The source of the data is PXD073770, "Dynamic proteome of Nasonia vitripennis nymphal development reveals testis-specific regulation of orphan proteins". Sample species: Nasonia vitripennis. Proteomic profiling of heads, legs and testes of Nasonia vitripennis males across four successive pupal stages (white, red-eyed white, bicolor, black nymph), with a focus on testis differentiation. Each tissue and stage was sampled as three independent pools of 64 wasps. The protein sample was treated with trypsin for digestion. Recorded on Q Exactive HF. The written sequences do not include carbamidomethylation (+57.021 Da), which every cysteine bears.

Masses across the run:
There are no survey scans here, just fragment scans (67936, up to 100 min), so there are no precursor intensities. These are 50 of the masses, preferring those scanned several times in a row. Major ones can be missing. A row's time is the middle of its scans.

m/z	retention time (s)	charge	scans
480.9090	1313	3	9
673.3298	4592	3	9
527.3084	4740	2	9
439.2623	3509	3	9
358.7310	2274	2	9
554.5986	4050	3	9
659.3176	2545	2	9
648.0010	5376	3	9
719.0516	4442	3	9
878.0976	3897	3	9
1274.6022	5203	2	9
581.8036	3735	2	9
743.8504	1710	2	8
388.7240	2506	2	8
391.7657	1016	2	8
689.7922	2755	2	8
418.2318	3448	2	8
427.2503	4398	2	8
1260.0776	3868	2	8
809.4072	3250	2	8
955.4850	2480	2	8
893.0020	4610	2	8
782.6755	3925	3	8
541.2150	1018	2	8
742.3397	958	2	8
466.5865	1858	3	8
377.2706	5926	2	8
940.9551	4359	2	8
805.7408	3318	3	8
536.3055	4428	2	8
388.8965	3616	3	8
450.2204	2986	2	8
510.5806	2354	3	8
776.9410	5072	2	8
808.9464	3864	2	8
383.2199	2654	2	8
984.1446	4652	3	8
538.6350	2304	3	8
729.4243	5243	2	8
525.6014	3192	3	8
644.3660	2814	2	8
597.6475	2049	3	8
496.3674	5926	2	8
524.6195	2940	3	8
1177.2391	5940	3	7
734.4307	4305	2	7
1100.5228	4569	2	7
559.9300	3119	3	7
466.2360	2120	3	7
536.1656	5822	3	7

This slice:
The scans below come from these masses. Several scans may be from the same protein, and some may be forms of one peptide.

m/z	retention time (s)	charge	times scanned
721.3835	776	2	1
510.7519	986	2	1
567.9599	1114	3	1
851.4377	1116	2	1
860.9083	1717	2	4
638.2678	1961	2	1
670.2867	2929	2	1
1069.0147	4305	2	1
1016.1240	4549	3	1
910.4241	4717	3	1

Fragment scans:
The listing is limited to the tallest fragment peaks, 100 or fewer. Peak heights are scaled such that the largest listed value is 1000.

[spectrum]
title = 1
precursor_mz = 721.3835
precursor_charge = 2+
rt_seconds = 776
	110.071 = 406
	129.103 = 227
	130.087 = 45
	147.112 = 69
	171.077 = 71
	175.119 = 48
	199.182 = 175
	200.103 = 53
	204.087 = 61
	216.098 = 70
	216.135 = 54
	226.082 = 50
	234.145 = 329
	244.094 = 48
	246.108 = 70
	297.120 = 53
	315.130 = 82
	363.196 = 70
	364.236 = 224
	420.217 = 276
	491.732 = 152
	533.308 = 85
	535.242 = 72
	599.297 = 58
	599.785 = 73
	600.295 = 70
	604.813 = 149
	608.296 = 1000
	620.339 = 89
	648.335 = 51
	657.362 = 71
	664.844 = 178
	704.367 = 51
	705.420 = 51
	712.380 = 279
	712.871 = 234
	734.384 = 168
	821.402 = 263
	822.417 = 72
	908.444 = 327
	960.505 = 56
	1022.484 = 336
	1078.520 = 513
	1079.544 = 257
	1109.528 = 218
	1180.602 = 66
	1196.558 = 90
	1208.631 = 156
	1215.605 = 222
Top candidate: ILHGQRPYNESK (almost certain, 99%)
Source protein: Large ribosomal subunit protein mL64 (A0A7M6UFG2)
Annotated peaks: 147.11 = y1, 234.15 = y2, 1078.52 = y9, 1215.61 = y10, 608.30 = y10^2, 664.84 = y11^2, 364.24 = b3, 705.42 = b6, 1208.63 = b10, 604.81 = b10^2, 648.34 = b11^2, 129.10 = y1-18, 130.09 = y1-17, 216.14 = y2-18, 599.30 = y10-18^2, 599.79 = y10-17^2, 199.18 = a2, 712.38 = precursor-18^2, 712.87 = precursor-17^2, 216.10 = internal-NE-28, 226.08 = internal-NE-18, 244.09 = internal-NE, 110.07 = immonium H
Probably co-isolated: SGTSSNSSNSLGSTR [z=2] - 175.12 = y1, 246.11 = b3, 533.31 = y5, 620.34 = y6, 734.38 = y7, 908.44 = y9, 1022.48 = y10, 1109.53 = y11, 1196.56 = y12

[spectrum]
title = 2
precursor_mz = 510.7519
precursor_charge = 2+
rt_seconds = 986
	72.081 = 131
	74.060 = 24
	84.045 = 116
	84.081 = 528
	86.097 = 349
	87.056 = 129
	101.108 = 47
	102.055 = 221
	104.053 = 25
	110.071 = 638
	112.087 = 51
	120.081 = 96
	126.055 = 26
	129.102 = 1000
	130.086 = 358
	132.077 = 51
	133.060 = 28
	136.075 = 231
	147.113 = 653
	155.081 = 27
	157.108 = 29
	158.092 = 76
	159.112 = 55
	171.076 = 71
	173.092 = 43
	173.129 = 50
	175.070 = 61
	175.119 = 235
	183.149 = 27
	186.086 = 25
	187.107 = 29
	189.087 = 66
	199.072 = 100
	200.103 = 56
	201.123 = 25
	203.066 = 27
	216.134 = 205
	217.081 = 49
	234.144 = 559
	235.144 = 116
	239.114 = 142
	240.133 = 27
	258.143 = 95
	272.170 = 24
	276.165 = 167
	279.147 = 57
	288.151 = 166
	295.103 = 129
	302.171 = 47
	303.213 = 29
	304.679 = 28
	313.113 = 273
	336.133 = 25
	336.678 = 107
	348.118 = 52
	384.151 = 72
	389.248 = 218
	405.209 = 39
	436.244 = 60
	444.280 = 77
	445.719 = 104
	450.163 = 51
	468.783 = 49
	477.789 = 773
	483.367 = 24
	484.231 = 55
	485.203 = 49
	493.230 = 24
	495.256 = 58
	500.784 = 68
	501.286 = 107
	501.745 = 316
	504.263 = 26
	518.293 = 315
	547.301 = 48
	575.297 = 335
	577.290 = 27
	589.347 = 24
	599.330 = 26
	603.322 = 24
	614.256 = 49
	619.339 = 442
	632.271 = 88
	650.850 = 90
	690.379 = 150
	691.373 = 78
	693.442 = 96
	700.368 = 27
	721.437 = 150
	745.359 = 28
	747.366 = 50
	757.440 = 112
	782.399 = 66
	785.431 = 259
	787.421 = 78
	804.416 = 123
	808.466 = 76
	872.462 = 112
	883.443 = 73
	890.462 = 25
Top candidate: ESNATEITR (almost certain, 99%)
Source protein: Uncharacterized protein (A0A7M7QPX9)
Annotated peaks: 175.12 = y1, 276.17 = y2, 389.25 = y3, 518.29 = y4, 619.34 = y5, 690.38 = y6, 804.42 = y7, 217.08 = b2, 157.11 = y1-18, 158.09 = y1-17, 199.07 = b2-18, 313.11 = b3-18, 384.15 = b4-18, 485.20 = b5-18, 102.06 = a1, 189.09 = a2, 501.75 = precursor-18^2, 74.06 = immonium T, 84.05 = immonium E-18, 86.10 = immonium L/I, 87.06 = immonium N, 112.09 = immonium R-17
Probably co-isolated: RLM[+15.9949]SAPLSK [z=2] - 147.11 = y1, 234.14 = y2, 444.28 = y4, 575.30 = b5, 785.43 = b7, 872.46 = b8

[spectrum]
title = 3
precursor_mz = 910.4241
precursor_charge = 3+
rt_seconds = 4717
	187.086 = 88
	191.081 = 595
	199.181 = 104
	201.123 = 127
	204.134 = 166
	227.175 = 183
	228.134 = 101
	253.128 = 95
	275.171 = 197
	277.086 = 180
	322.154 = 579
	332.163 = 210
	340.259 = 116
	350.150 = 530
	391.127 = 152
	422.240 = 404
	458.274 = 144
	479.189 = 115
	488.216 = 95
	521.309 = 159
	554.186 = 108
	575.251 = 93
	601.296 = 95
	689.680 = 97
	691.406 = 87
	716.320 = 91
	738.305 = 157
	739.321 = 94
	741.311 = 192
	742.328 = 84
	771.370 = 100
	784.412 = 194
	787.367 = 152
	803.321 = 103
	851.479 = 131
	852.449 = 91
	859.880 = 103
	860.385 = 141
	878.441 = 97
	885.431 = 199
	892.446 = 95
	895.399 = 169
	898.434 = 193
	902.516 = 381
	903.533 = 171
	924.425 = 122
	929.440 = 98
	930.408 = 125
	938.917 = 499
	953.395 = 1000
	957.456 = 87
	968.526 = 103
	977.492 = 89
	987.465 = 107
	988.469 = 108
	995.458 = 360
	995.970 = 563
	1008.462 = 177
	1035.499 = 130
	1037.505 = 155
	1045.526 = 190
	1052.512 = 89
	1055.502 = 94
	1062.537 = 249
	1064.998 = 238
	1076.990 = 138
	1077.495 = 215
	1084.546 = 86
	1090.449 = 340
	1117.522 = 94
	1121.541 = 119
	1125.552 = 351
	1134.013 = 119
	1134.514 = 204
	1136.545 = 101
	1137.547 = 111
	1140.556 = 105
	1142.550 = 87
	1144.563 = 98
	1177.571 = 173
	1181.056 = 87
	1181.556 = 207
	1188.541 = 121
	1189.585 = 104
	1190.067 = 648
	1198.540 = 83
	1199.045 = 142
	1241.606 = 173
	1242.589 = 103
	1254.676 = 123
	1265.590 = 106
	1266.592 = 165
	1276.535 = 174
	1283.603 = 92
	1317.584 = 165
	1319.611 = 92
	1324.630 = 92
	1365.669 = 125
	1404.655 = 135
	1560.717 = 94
Top candidate: YWECVNGRPELFDCPNGLVFAGK as its M+1 isotope (almost certain, 99%)
Source protein: Chitin-binding type-2 domain-containing protein (100124076, A0A7M7TAN1)
Annotated peaks: 204.13 = y2, 275.17 = y3, 422.24 = y4, 521.31 = y5, 691.41 = y7, 902.52 = y9, 1062.54 = y10, 1177.57 = y11, 1324.63 = y12, 1045.53 = y19^2, 1125.55 = y20^2, 1190.07 = y21^2, 350.15 = b2, 479.19 = b3, 738.31 = b5, 1404.66 = b11, 987.47 = y18-17^2, 1181.06 = y21-18^2, 1181.56 = y21-17^2, 953.40 = b15-18^2, 322.15 = a2

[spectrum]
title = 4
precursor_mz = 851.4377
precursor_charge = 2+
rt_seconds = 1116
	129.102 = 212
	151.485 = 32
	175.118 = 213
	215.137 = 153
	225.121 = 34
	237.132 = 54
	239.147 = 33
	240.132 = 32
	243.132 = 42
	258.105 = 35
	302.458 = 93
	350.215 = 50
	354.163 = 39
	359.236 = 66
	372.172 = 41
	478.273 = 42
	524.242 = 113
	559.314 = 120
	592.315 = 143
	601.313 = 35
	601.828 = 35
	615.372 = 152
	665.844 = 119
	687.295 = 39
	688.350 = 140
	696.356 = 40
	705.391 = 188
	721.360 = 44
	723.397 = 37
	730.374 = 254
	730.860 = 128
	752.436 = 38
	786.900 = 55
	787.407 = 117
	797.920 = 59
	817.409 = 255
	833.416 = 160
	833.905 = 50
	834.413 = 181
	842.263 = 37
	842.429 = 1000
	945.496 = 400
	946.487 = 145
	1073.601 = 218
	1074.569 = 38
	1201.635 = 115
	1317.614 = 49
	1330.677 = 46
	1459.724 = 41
Top candidate: EIEEQKKEEAEAIR (almost certain, 99%)
Source protein: Large ribosomal subunit protein mL64 (A0A7M6UFG2)
Annotated peaks: 175.12 = y1, 359.24 = y3, 559.31 = y5, 688.35 = y6, 817.41 = y7, 945.50 = y8, 1073.60 = y9, 1201.64 = y10, 601.31 = y10^2, 1330.68 = y11, 665.84 = y11^2, 1459.72 = y12, 730.37 = y12^2, 786.90 = y13^2, 243.13 = b2, 372.17 = b3, 592.32 = y10-18^2, 721.36 = y12-18^2, 225.12 = b2-18, 354.16 = b3-18, 215.14 = a2, 842.43 = precursor-18^2, 258.11 = internal-EQ

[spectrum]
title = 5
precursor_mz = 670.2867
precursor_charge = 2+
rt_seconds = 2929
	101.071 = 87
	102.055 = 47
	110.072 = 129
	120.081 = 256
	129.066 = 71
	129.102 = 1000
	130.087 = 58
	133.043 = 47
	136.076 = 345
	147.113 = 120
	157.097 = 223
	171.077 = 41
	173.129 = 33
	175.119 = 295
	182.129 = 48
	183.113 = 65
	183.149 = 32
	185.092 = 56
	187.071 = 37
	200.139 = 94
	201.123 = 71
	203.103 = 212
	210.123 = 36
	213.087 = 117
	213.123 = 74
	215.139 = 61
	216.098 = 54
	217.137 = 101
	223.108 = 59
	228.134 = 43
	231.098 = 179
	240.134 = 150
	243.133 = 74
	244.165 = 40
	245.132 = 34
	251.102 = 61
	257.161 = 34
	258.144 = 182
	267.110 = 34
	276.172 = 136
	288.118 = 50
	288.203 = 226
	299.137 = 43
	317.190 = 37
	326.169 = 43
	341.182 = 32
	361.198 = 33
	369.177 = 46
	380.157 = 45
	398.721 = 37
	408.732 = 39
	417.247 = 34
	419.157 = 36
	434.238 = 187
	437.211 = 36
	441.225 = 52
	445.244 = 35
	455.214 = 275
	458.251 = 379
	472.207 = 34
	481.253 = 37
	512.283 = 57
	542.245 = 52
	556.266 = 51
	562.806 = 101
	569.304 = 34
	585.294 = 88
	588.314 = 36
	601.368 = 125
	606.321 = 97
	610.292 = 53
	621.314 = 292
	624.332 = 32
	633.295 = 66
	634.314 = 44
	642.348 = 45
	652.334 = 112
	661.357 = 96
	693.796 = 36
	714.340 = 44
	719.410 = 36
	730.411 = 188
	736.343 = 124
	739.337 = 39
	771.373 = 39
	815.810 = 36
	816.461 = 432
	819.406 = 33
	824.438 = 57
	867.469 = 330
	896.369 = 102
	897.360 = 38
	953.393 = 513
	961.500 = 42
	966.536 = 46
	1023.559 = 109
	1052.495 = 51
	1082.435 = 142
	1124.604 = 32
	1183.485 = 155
Top candidate: GVTEGCDYPWR (highly likely, 90%)
Source protein: Chitin-binding type-2 domain-containing protein (100124076, A0A7M7TAN1)
Annotated peaks: 175.12 = y1, 361.20 = y2, 458.25 = y3, 621.31 = y4, 736.34 = y5, 896.37 = y6, 953.39 = y7, 1082.44 = y8, 1183.49 = y9, 157.10 = b2, 258.14 = b3, 441.23 = y3-17, 240.13 = b3-18, 369.18 = b4-18, 129.10 = a2, 288.12 = internal-TEG, 102.06 = immonium E, 133.04 = immonium C(cam), 136.08 = immonium Y

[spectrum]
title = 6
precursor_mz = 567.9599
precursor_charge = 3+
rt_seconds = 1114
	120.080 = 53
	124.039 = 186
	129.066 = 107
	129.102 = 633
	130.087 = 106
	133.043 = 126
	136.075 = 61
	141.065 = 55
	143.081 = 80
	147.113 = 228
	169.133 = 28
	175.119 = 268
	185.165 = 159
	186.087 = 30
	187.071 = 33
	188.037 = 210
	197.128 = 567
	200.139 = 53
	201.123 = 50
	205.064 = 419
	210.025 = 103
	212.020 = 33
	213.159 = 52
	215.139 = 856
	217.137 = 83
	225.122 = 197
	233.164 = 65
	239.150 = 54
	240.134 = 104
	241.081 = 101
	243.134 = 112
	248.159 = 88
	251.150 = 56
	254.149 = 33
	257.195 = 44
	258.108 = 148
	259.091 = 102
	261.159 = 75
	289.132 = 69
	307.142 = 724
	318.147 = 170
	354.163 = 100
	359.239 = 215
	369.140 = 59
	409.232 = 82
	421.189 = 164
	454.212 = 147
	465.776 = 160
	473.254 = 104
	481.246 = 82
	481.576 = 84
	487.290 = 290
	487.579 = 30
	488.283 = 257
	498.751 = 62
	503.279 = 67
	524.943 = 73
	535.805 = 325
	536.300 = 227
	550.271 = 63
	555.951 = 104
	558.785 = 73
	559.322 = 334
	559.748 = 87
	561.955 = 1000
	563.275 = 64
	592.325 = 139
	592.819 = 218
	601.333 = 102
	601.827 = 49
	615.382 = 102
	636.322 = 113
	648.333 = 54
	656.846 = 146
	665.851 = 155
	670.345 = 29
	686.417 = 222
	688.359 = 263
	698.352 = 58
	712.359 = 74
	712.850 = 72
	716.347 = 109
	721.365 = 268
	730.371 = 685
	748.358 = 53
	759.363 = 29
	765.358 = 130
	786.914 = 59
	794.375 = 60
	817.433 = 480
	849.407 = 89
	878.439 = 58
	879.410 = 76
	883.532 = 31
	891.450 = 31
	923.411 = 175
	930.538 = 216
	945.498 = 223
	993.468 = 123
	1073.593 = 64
Same neutral mass as scan 4, in a different charge state and at about the same time. The peaks in common include that scan's y3, y5, y6, y8, y9, y11^2, y12^2 and y13^2.
Top candidate: EIEEQKKEEAEAIR (almost certain, 99%)
Source protein: Large ribosomal subunit protein mL64 (A0A7M6UFG2)
Annotated peaks: 175.12 = y1, 359.24 = y3, 488.28 = y4, 559.32 = y5, 688.36 = y6, 945.50 = y8, 473.25 = y8^2, 1073.59 = y9, 601.33 = y10^2, 665.85 = y11^2, 730.37 = y12^2, 786.91 = y13^2, 524.94 = y13^3, 243.13 = b2, 670.35 = y6-18, 592.33 = y10-18^2, 592.82 = y10-17^2, 656.85 = y11-18^2, 721.37 = y12-18^2, 225.12 = b2-18, 354.16 = b3-18, 498.75 = b8-18^2, 563.28 = b9-18^2, 215.14 = a2, 561.96 = precursor-18^3

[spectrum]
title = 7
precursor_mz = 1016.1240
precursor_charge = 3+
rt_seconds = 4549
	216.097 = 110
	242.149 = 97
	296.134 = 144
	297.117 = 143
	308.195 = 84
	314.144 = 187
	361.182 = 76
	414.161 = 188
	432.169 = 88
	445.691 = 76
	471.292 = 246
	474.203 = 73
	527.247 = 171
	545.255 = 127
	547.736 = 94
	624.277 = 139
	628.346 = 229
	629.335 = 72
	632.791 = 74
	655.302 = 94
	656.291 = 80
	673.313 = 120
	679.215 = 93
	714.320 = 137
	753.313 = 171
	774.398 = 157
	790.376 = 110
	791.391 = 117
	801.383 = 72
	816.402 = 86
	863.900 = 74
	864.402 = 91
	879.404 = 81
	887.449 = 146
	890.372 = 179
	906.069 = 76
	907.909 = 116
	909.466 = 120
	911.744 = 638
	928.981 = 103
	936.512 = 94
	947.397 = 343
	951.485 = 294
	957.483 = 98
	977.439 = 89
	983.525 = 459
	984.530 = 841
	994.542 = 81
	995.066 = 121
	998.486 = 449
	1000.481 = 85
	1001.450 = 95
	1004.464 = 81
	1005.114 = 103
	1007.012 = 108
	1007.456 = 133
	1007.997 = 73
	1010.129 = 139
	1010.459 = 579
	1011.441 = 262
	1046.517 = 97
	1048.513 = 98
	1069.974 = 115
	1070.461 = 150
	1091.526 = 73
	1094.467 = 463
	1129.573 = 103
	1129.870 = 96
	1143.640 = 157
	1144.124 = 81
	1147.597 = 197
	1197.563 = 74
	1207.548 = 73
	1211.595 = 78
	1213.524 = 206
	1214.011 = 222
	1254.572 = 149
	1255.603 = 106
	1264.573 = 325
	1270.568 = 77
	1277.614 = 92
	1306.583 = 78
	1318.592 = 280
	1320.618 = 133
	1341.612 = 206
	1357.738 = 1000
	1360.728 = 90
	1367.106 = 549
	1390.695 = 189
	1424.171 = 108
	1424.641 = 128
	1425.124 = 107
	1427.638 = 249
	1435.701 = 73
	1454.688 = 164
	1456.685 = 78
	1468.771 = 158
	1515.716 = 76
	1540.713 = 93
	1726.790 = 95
Top candidate: QANPPISAEHCDWLYGIFGHETSCTR (almost certain, 99%)
Source protein: Chitin-binding type-2 domain-containing protein (100124076, A0A7M7TAN1)
Annotated peaks: 624.28 = y5, 753.31 = y6, 890.37 = y7, 445.69 = y7^2, 947.40 = y8, 474.20 = y8^2, 1094.47 = y9, 547.74 = y9^2, 1207.55 = y10, 1264.57 = y11, 632.79 = y11^2, 1427.64 = y12, 714.32 = y12^2, 1540.71 = y13, 1726.79 = y14, 863.90 = y14^2, 1069.97 = y17^2, 1213.52 = y20^2, 1318.59 = y22^2, 1367.11 = y23^2, 911.74 = y23^3, 314.14 = b3, 296.13 = b3-18, 297.12 = b3-17, 1010.13 = precursor-18^3, 1010.46 = precursor-17^3, 308.20 = internal-PPI, 864.40 = y14^2 13C
Probably co-isolated: ESSQLQPLYPISTDPLNK [z=2] - 432.17 = b4, 471.29 = y4, 545.26 = b5, 673.31 = b6, 774.40 = y7, 984.53 = y9, 1046.52 = b9, 1147.60 = y10, 1357.74 = y12

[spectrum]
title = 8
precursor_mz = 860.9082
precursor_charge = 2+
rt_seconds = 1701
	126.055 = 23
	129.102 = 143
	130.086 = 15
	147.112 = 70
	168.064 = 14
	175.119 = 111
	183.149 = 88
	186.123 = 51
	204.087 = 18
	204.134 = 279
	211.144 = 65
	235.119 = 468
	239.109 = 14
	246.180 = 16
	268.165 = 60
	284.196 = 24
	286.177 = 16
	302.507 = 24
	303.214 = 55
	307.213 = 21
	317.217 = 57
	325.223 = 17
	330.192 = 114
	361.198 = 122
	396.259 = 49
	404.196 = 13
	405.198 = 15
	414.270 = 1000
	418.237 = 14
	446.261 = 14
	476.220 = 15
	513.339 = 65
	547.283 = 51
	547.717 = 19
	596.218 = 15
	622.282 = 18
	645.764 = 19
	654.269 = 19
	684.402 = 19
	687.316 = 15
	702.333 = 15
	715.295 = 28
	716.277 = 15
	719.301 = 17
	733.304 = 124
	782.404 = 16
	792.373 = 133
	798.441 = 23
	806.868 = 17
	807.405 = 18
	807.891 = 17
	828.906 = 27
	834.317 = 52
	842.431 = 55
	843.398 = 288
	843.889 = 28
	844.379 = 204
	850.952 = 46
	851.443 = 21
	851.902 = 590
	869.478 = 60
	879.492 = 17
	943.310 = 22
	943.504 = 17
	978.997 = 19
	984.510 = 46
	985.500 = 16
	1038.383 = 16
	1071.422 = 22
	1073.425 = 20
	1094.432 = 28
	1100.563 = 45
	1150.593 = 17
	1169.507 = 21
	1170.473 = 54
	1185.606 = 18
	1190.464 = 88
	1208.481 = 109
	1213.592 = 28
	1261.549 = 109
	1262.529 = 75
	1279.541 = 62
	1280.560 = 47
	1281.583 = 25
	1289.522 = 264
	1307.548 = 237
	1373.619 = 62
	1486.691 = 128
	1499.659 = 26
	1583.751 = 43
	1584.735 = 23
Top candidate: HPLCNDDANGNVPLGK (almost certain, 99%)
Source protein: Chitin-binding type-2 domain-containing protein (100124076, A0A7M7TAN1)
Annotated peaks: 147.11 = y1, 204.13 = y2, 317.22 = y3, 414.27 = y4, 513.34 = y5, 684.40 = y7, 798.44 = y8, 869.48 = y9, 984.51 = y10, 1213.59 = y12, 1373.62 = y13, 687.32 = y13^2, 1486.69 = y14, 1583.75 = y15, 792.37 = y15^2, 235.12 = b2, 622.28 = b5, 1094.43 = b10, 547.72 = b10^2, 1208.48 = b11, 1307.55 = b12, 654.27 = b12^2, 129.10 = y1-18, 130.09 = y1-17, 186.12 = y2-18, 396.26 = y4-18, 330.19 = b3-18, 719.30 = b6-18, 834.32 = b7-18, 1190.46 = b11-18, 596.22 = b11-17^2, 1289.52 = b12-18, 645.76 = b12-17^2, 1499.66 = b14-18, 1279.54 = a12, 851.90 = precursor-18^2, 183.15 = internal-PL-28, 211.14 = internal-PL, 268.17 = internal-PLG

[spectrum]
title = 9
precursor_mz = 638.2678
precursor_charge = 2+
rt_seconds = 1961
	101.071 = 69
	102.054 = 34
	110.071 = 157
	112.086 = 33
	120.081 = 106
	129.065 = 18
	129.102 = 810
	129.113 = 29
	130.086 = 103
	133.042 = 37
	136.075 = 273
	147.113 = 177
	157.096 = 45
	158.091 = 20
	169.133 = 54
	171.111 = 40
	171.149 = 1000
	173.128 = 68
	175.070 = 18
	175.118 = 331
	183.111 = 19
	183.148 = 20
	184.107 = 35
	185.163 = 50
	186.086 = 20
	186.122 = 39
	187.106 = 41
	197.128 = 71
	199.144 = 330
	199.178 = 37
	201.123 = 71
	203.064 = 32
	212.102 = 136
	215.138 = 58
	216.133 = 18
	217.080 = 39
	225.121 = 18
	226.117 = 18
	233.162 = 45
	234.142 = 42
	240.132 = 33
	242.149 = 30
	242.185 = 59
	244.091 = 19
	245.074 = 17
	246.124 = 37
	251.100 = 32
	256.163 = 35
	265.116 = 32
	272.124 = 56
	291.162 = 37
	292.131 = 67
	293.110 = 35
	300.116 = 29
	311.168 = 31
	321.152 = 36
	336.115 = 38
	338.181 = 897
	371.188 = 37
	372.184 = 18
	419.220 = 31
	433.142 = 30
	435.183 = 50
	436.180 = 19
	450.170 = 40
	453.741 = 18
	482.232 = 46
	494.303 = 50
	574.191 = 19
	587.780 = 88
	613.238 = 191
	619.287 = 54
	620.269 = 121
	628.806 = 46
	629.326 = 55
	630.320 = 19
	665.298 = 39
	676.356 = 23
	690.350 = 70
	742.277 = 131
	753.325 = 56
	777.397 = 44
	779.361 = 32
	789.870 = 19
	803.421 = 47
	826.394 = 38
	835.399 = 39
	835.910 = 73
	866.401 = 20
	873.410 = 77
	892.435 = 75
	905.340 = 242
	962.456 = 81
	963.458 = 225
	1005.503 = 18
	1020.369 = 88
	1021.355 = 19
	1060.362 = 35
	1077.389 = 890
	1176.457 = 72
Top candidate: VVGDYEYCDR (almost certain, 99%)
Source protein: Chitin-binding type-2 domain-containing protein (100124076, A0A7M7TAN1)
Annotated peaks: 175.12 = y1, 450.17 = y3, 613.24 = y4, 742.28 = y5, 905.34 = y6, 1020.37 = y7, 1077.39 = y8, 1176.46 = y9, 199.14 = b2, 256.16 = b3, 371.19 = b4, 158.09 = y1-17, 433.14 = y3-17, 1060.36 = y8-17, 171.15 = a2, 272.12 = internal-VGD, 336.12 = internal-GDY, 435.18 = internal-VGDY, 102.05 = immonium E, 112.09 = immonium R-17, 129.11 = immonium R, 133.04 = immonium C(cam), 136.08 = immonium Y

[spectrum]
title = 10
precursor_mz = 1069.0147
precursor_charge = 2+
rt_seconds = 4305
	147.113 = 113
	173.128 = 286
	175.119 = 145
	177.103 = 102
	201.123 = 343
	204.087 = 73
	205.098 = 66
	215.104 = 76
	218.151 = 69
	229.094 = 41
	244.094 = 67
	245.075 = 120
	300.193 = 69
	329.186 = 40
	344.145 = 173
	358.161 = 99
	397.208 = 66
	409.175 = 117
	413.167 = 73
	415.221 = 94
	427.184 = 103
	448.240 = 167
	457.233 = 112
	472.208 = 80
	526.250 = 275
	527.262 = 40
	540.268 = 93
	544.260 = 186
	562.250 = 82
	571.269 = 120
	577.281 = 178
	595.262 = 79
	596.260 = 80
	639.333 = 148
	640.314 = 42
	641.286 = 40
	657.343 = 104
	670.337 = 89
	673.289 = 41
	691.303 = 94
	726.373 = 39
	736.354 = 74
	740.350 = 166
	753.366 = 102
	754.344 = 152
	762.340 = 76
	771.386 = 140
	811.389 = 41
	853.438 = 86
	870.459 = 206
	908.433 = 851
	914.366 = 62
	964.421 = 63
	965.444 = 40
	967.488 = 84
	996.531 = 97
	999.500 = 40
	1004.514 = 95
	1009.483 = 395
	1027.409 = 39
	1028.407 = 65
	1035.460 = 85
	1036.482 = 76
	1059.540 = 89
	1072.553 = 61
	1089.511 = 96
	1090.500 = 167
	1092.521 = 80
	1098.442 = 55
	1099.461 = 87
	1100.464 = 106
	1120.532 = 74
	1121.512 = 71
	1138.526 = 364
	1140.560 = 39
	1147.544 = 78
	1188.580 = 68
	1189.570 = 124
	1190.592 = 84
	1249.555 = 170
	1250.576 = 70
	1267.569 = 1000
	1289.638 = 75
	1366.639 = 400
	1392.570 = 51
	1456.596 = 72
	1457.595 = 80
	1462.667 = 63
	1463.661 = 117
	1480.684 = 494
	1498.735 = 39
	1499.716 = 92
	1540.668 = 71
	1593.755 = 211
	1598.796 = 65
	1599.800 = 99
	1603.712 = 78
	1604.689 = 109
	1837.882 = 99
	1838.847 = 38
Top candidate: SIVDELNVEETPAYETEAK (almost certain, 99%)
Source protein: Large ribosomal subunit protein mL64 (A0A7M6UFG2)
Annotated peaks: 147.11 = y1, 218.15 = y2, 448.24 = y4, 577.28 = y5, 740.35 = y6, 811.39 = y7, 908.43 = y8, 1009.48 = y9, 1138.53 = y10, 1267.57 = y11, 1366.64 = y12, 1480.68 = y13, 1593.76 = y14, 201.12 = b2, 300.19 = b3, 415.22 = b4, 544.26 = b5, 657.34 = b6, 771.39 = b7, 870.46 = b8, 999.50 = b9, 329.19 = y3-18, 1120.53 = y10-18, 1121.51 = y10-17, 1249.56 = y11-18, 1462.67 = y13-18, 1463.66 = y13-17, 397.21 = b4-18, 526.25 = b5-18, 639.33 = b6-18, 753.37 = b7-18, 853.44 = b8-17, 173.13 = a2, 215.10 = internal-VD, 245.08 = internal-DE, 344.15 = internal-VDE, 358.16 = internal-DEL, 562.25 = internal-PAYET

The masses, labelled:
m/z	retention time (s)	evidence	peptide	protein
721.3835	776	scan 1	ILHGQRPYNESK	Large ribosomal subunit protein mL64 (A0A7M6UFG2)
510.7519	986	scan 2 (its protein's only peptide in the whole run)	ESNATEITR	Uncharacterized protein (A0A7M7QPX9) (rests on one peptide)
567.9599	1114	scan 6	EIEEQKKEEAEAIR	Large ribosomal subunit protein mL64 (A0A7M6UFG2)
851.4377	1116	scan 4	EIEEQKKEEAEAIR	Large ribosomal subunit protein mL64 (A0A7M6UFG2)
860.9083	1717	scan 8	HPLCNDDANGNVPLGK	Chitin-binding type-2 domain-containing protein (A0A7M7TAN1)
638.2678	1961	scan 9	VVGDYEYCDR	Chitin-binding type-2 domain-containing protein (A0A7M7TAN1)
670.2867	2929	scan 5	GVTEGCDYPWR	Chitin-binding type-2 domain-containing protein (A0A7M7TAN1)
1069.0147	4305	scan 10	SIVDELNVEETPAYETEAK	Large ribosomal subunit protein mL64 (A0A7M6UFG2)
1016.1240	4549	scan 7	QANPPISAEHCDWLYGIFGHETSCTR	Chitin-binding type-2 domain-containing protein (A0A7M7TAN1)
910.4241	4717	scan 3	YWECVNGRPELFDCPNGLVFAGK as its M+1 isotope	Chitin-binding type-2 domain-containing protein (A0A7M7TAN1)

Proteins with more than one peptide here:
- Scans 1, 4, 6 and 10: 3 peptides of Large ribosomal subunit protein mL64 (A0A7M6UFG2). These scans cover residues 32-50, 72-83 and 140-153 of its 284 residues.
- Scans 3, 5, 7, 8 and 9: 5 peptides of Chitin-binding type-2 domain-containing protein (100124076, A0A7M7TAN1). These scans cover residues 72-104, 107-117, 126-151 and 190-205 of its 295 residues.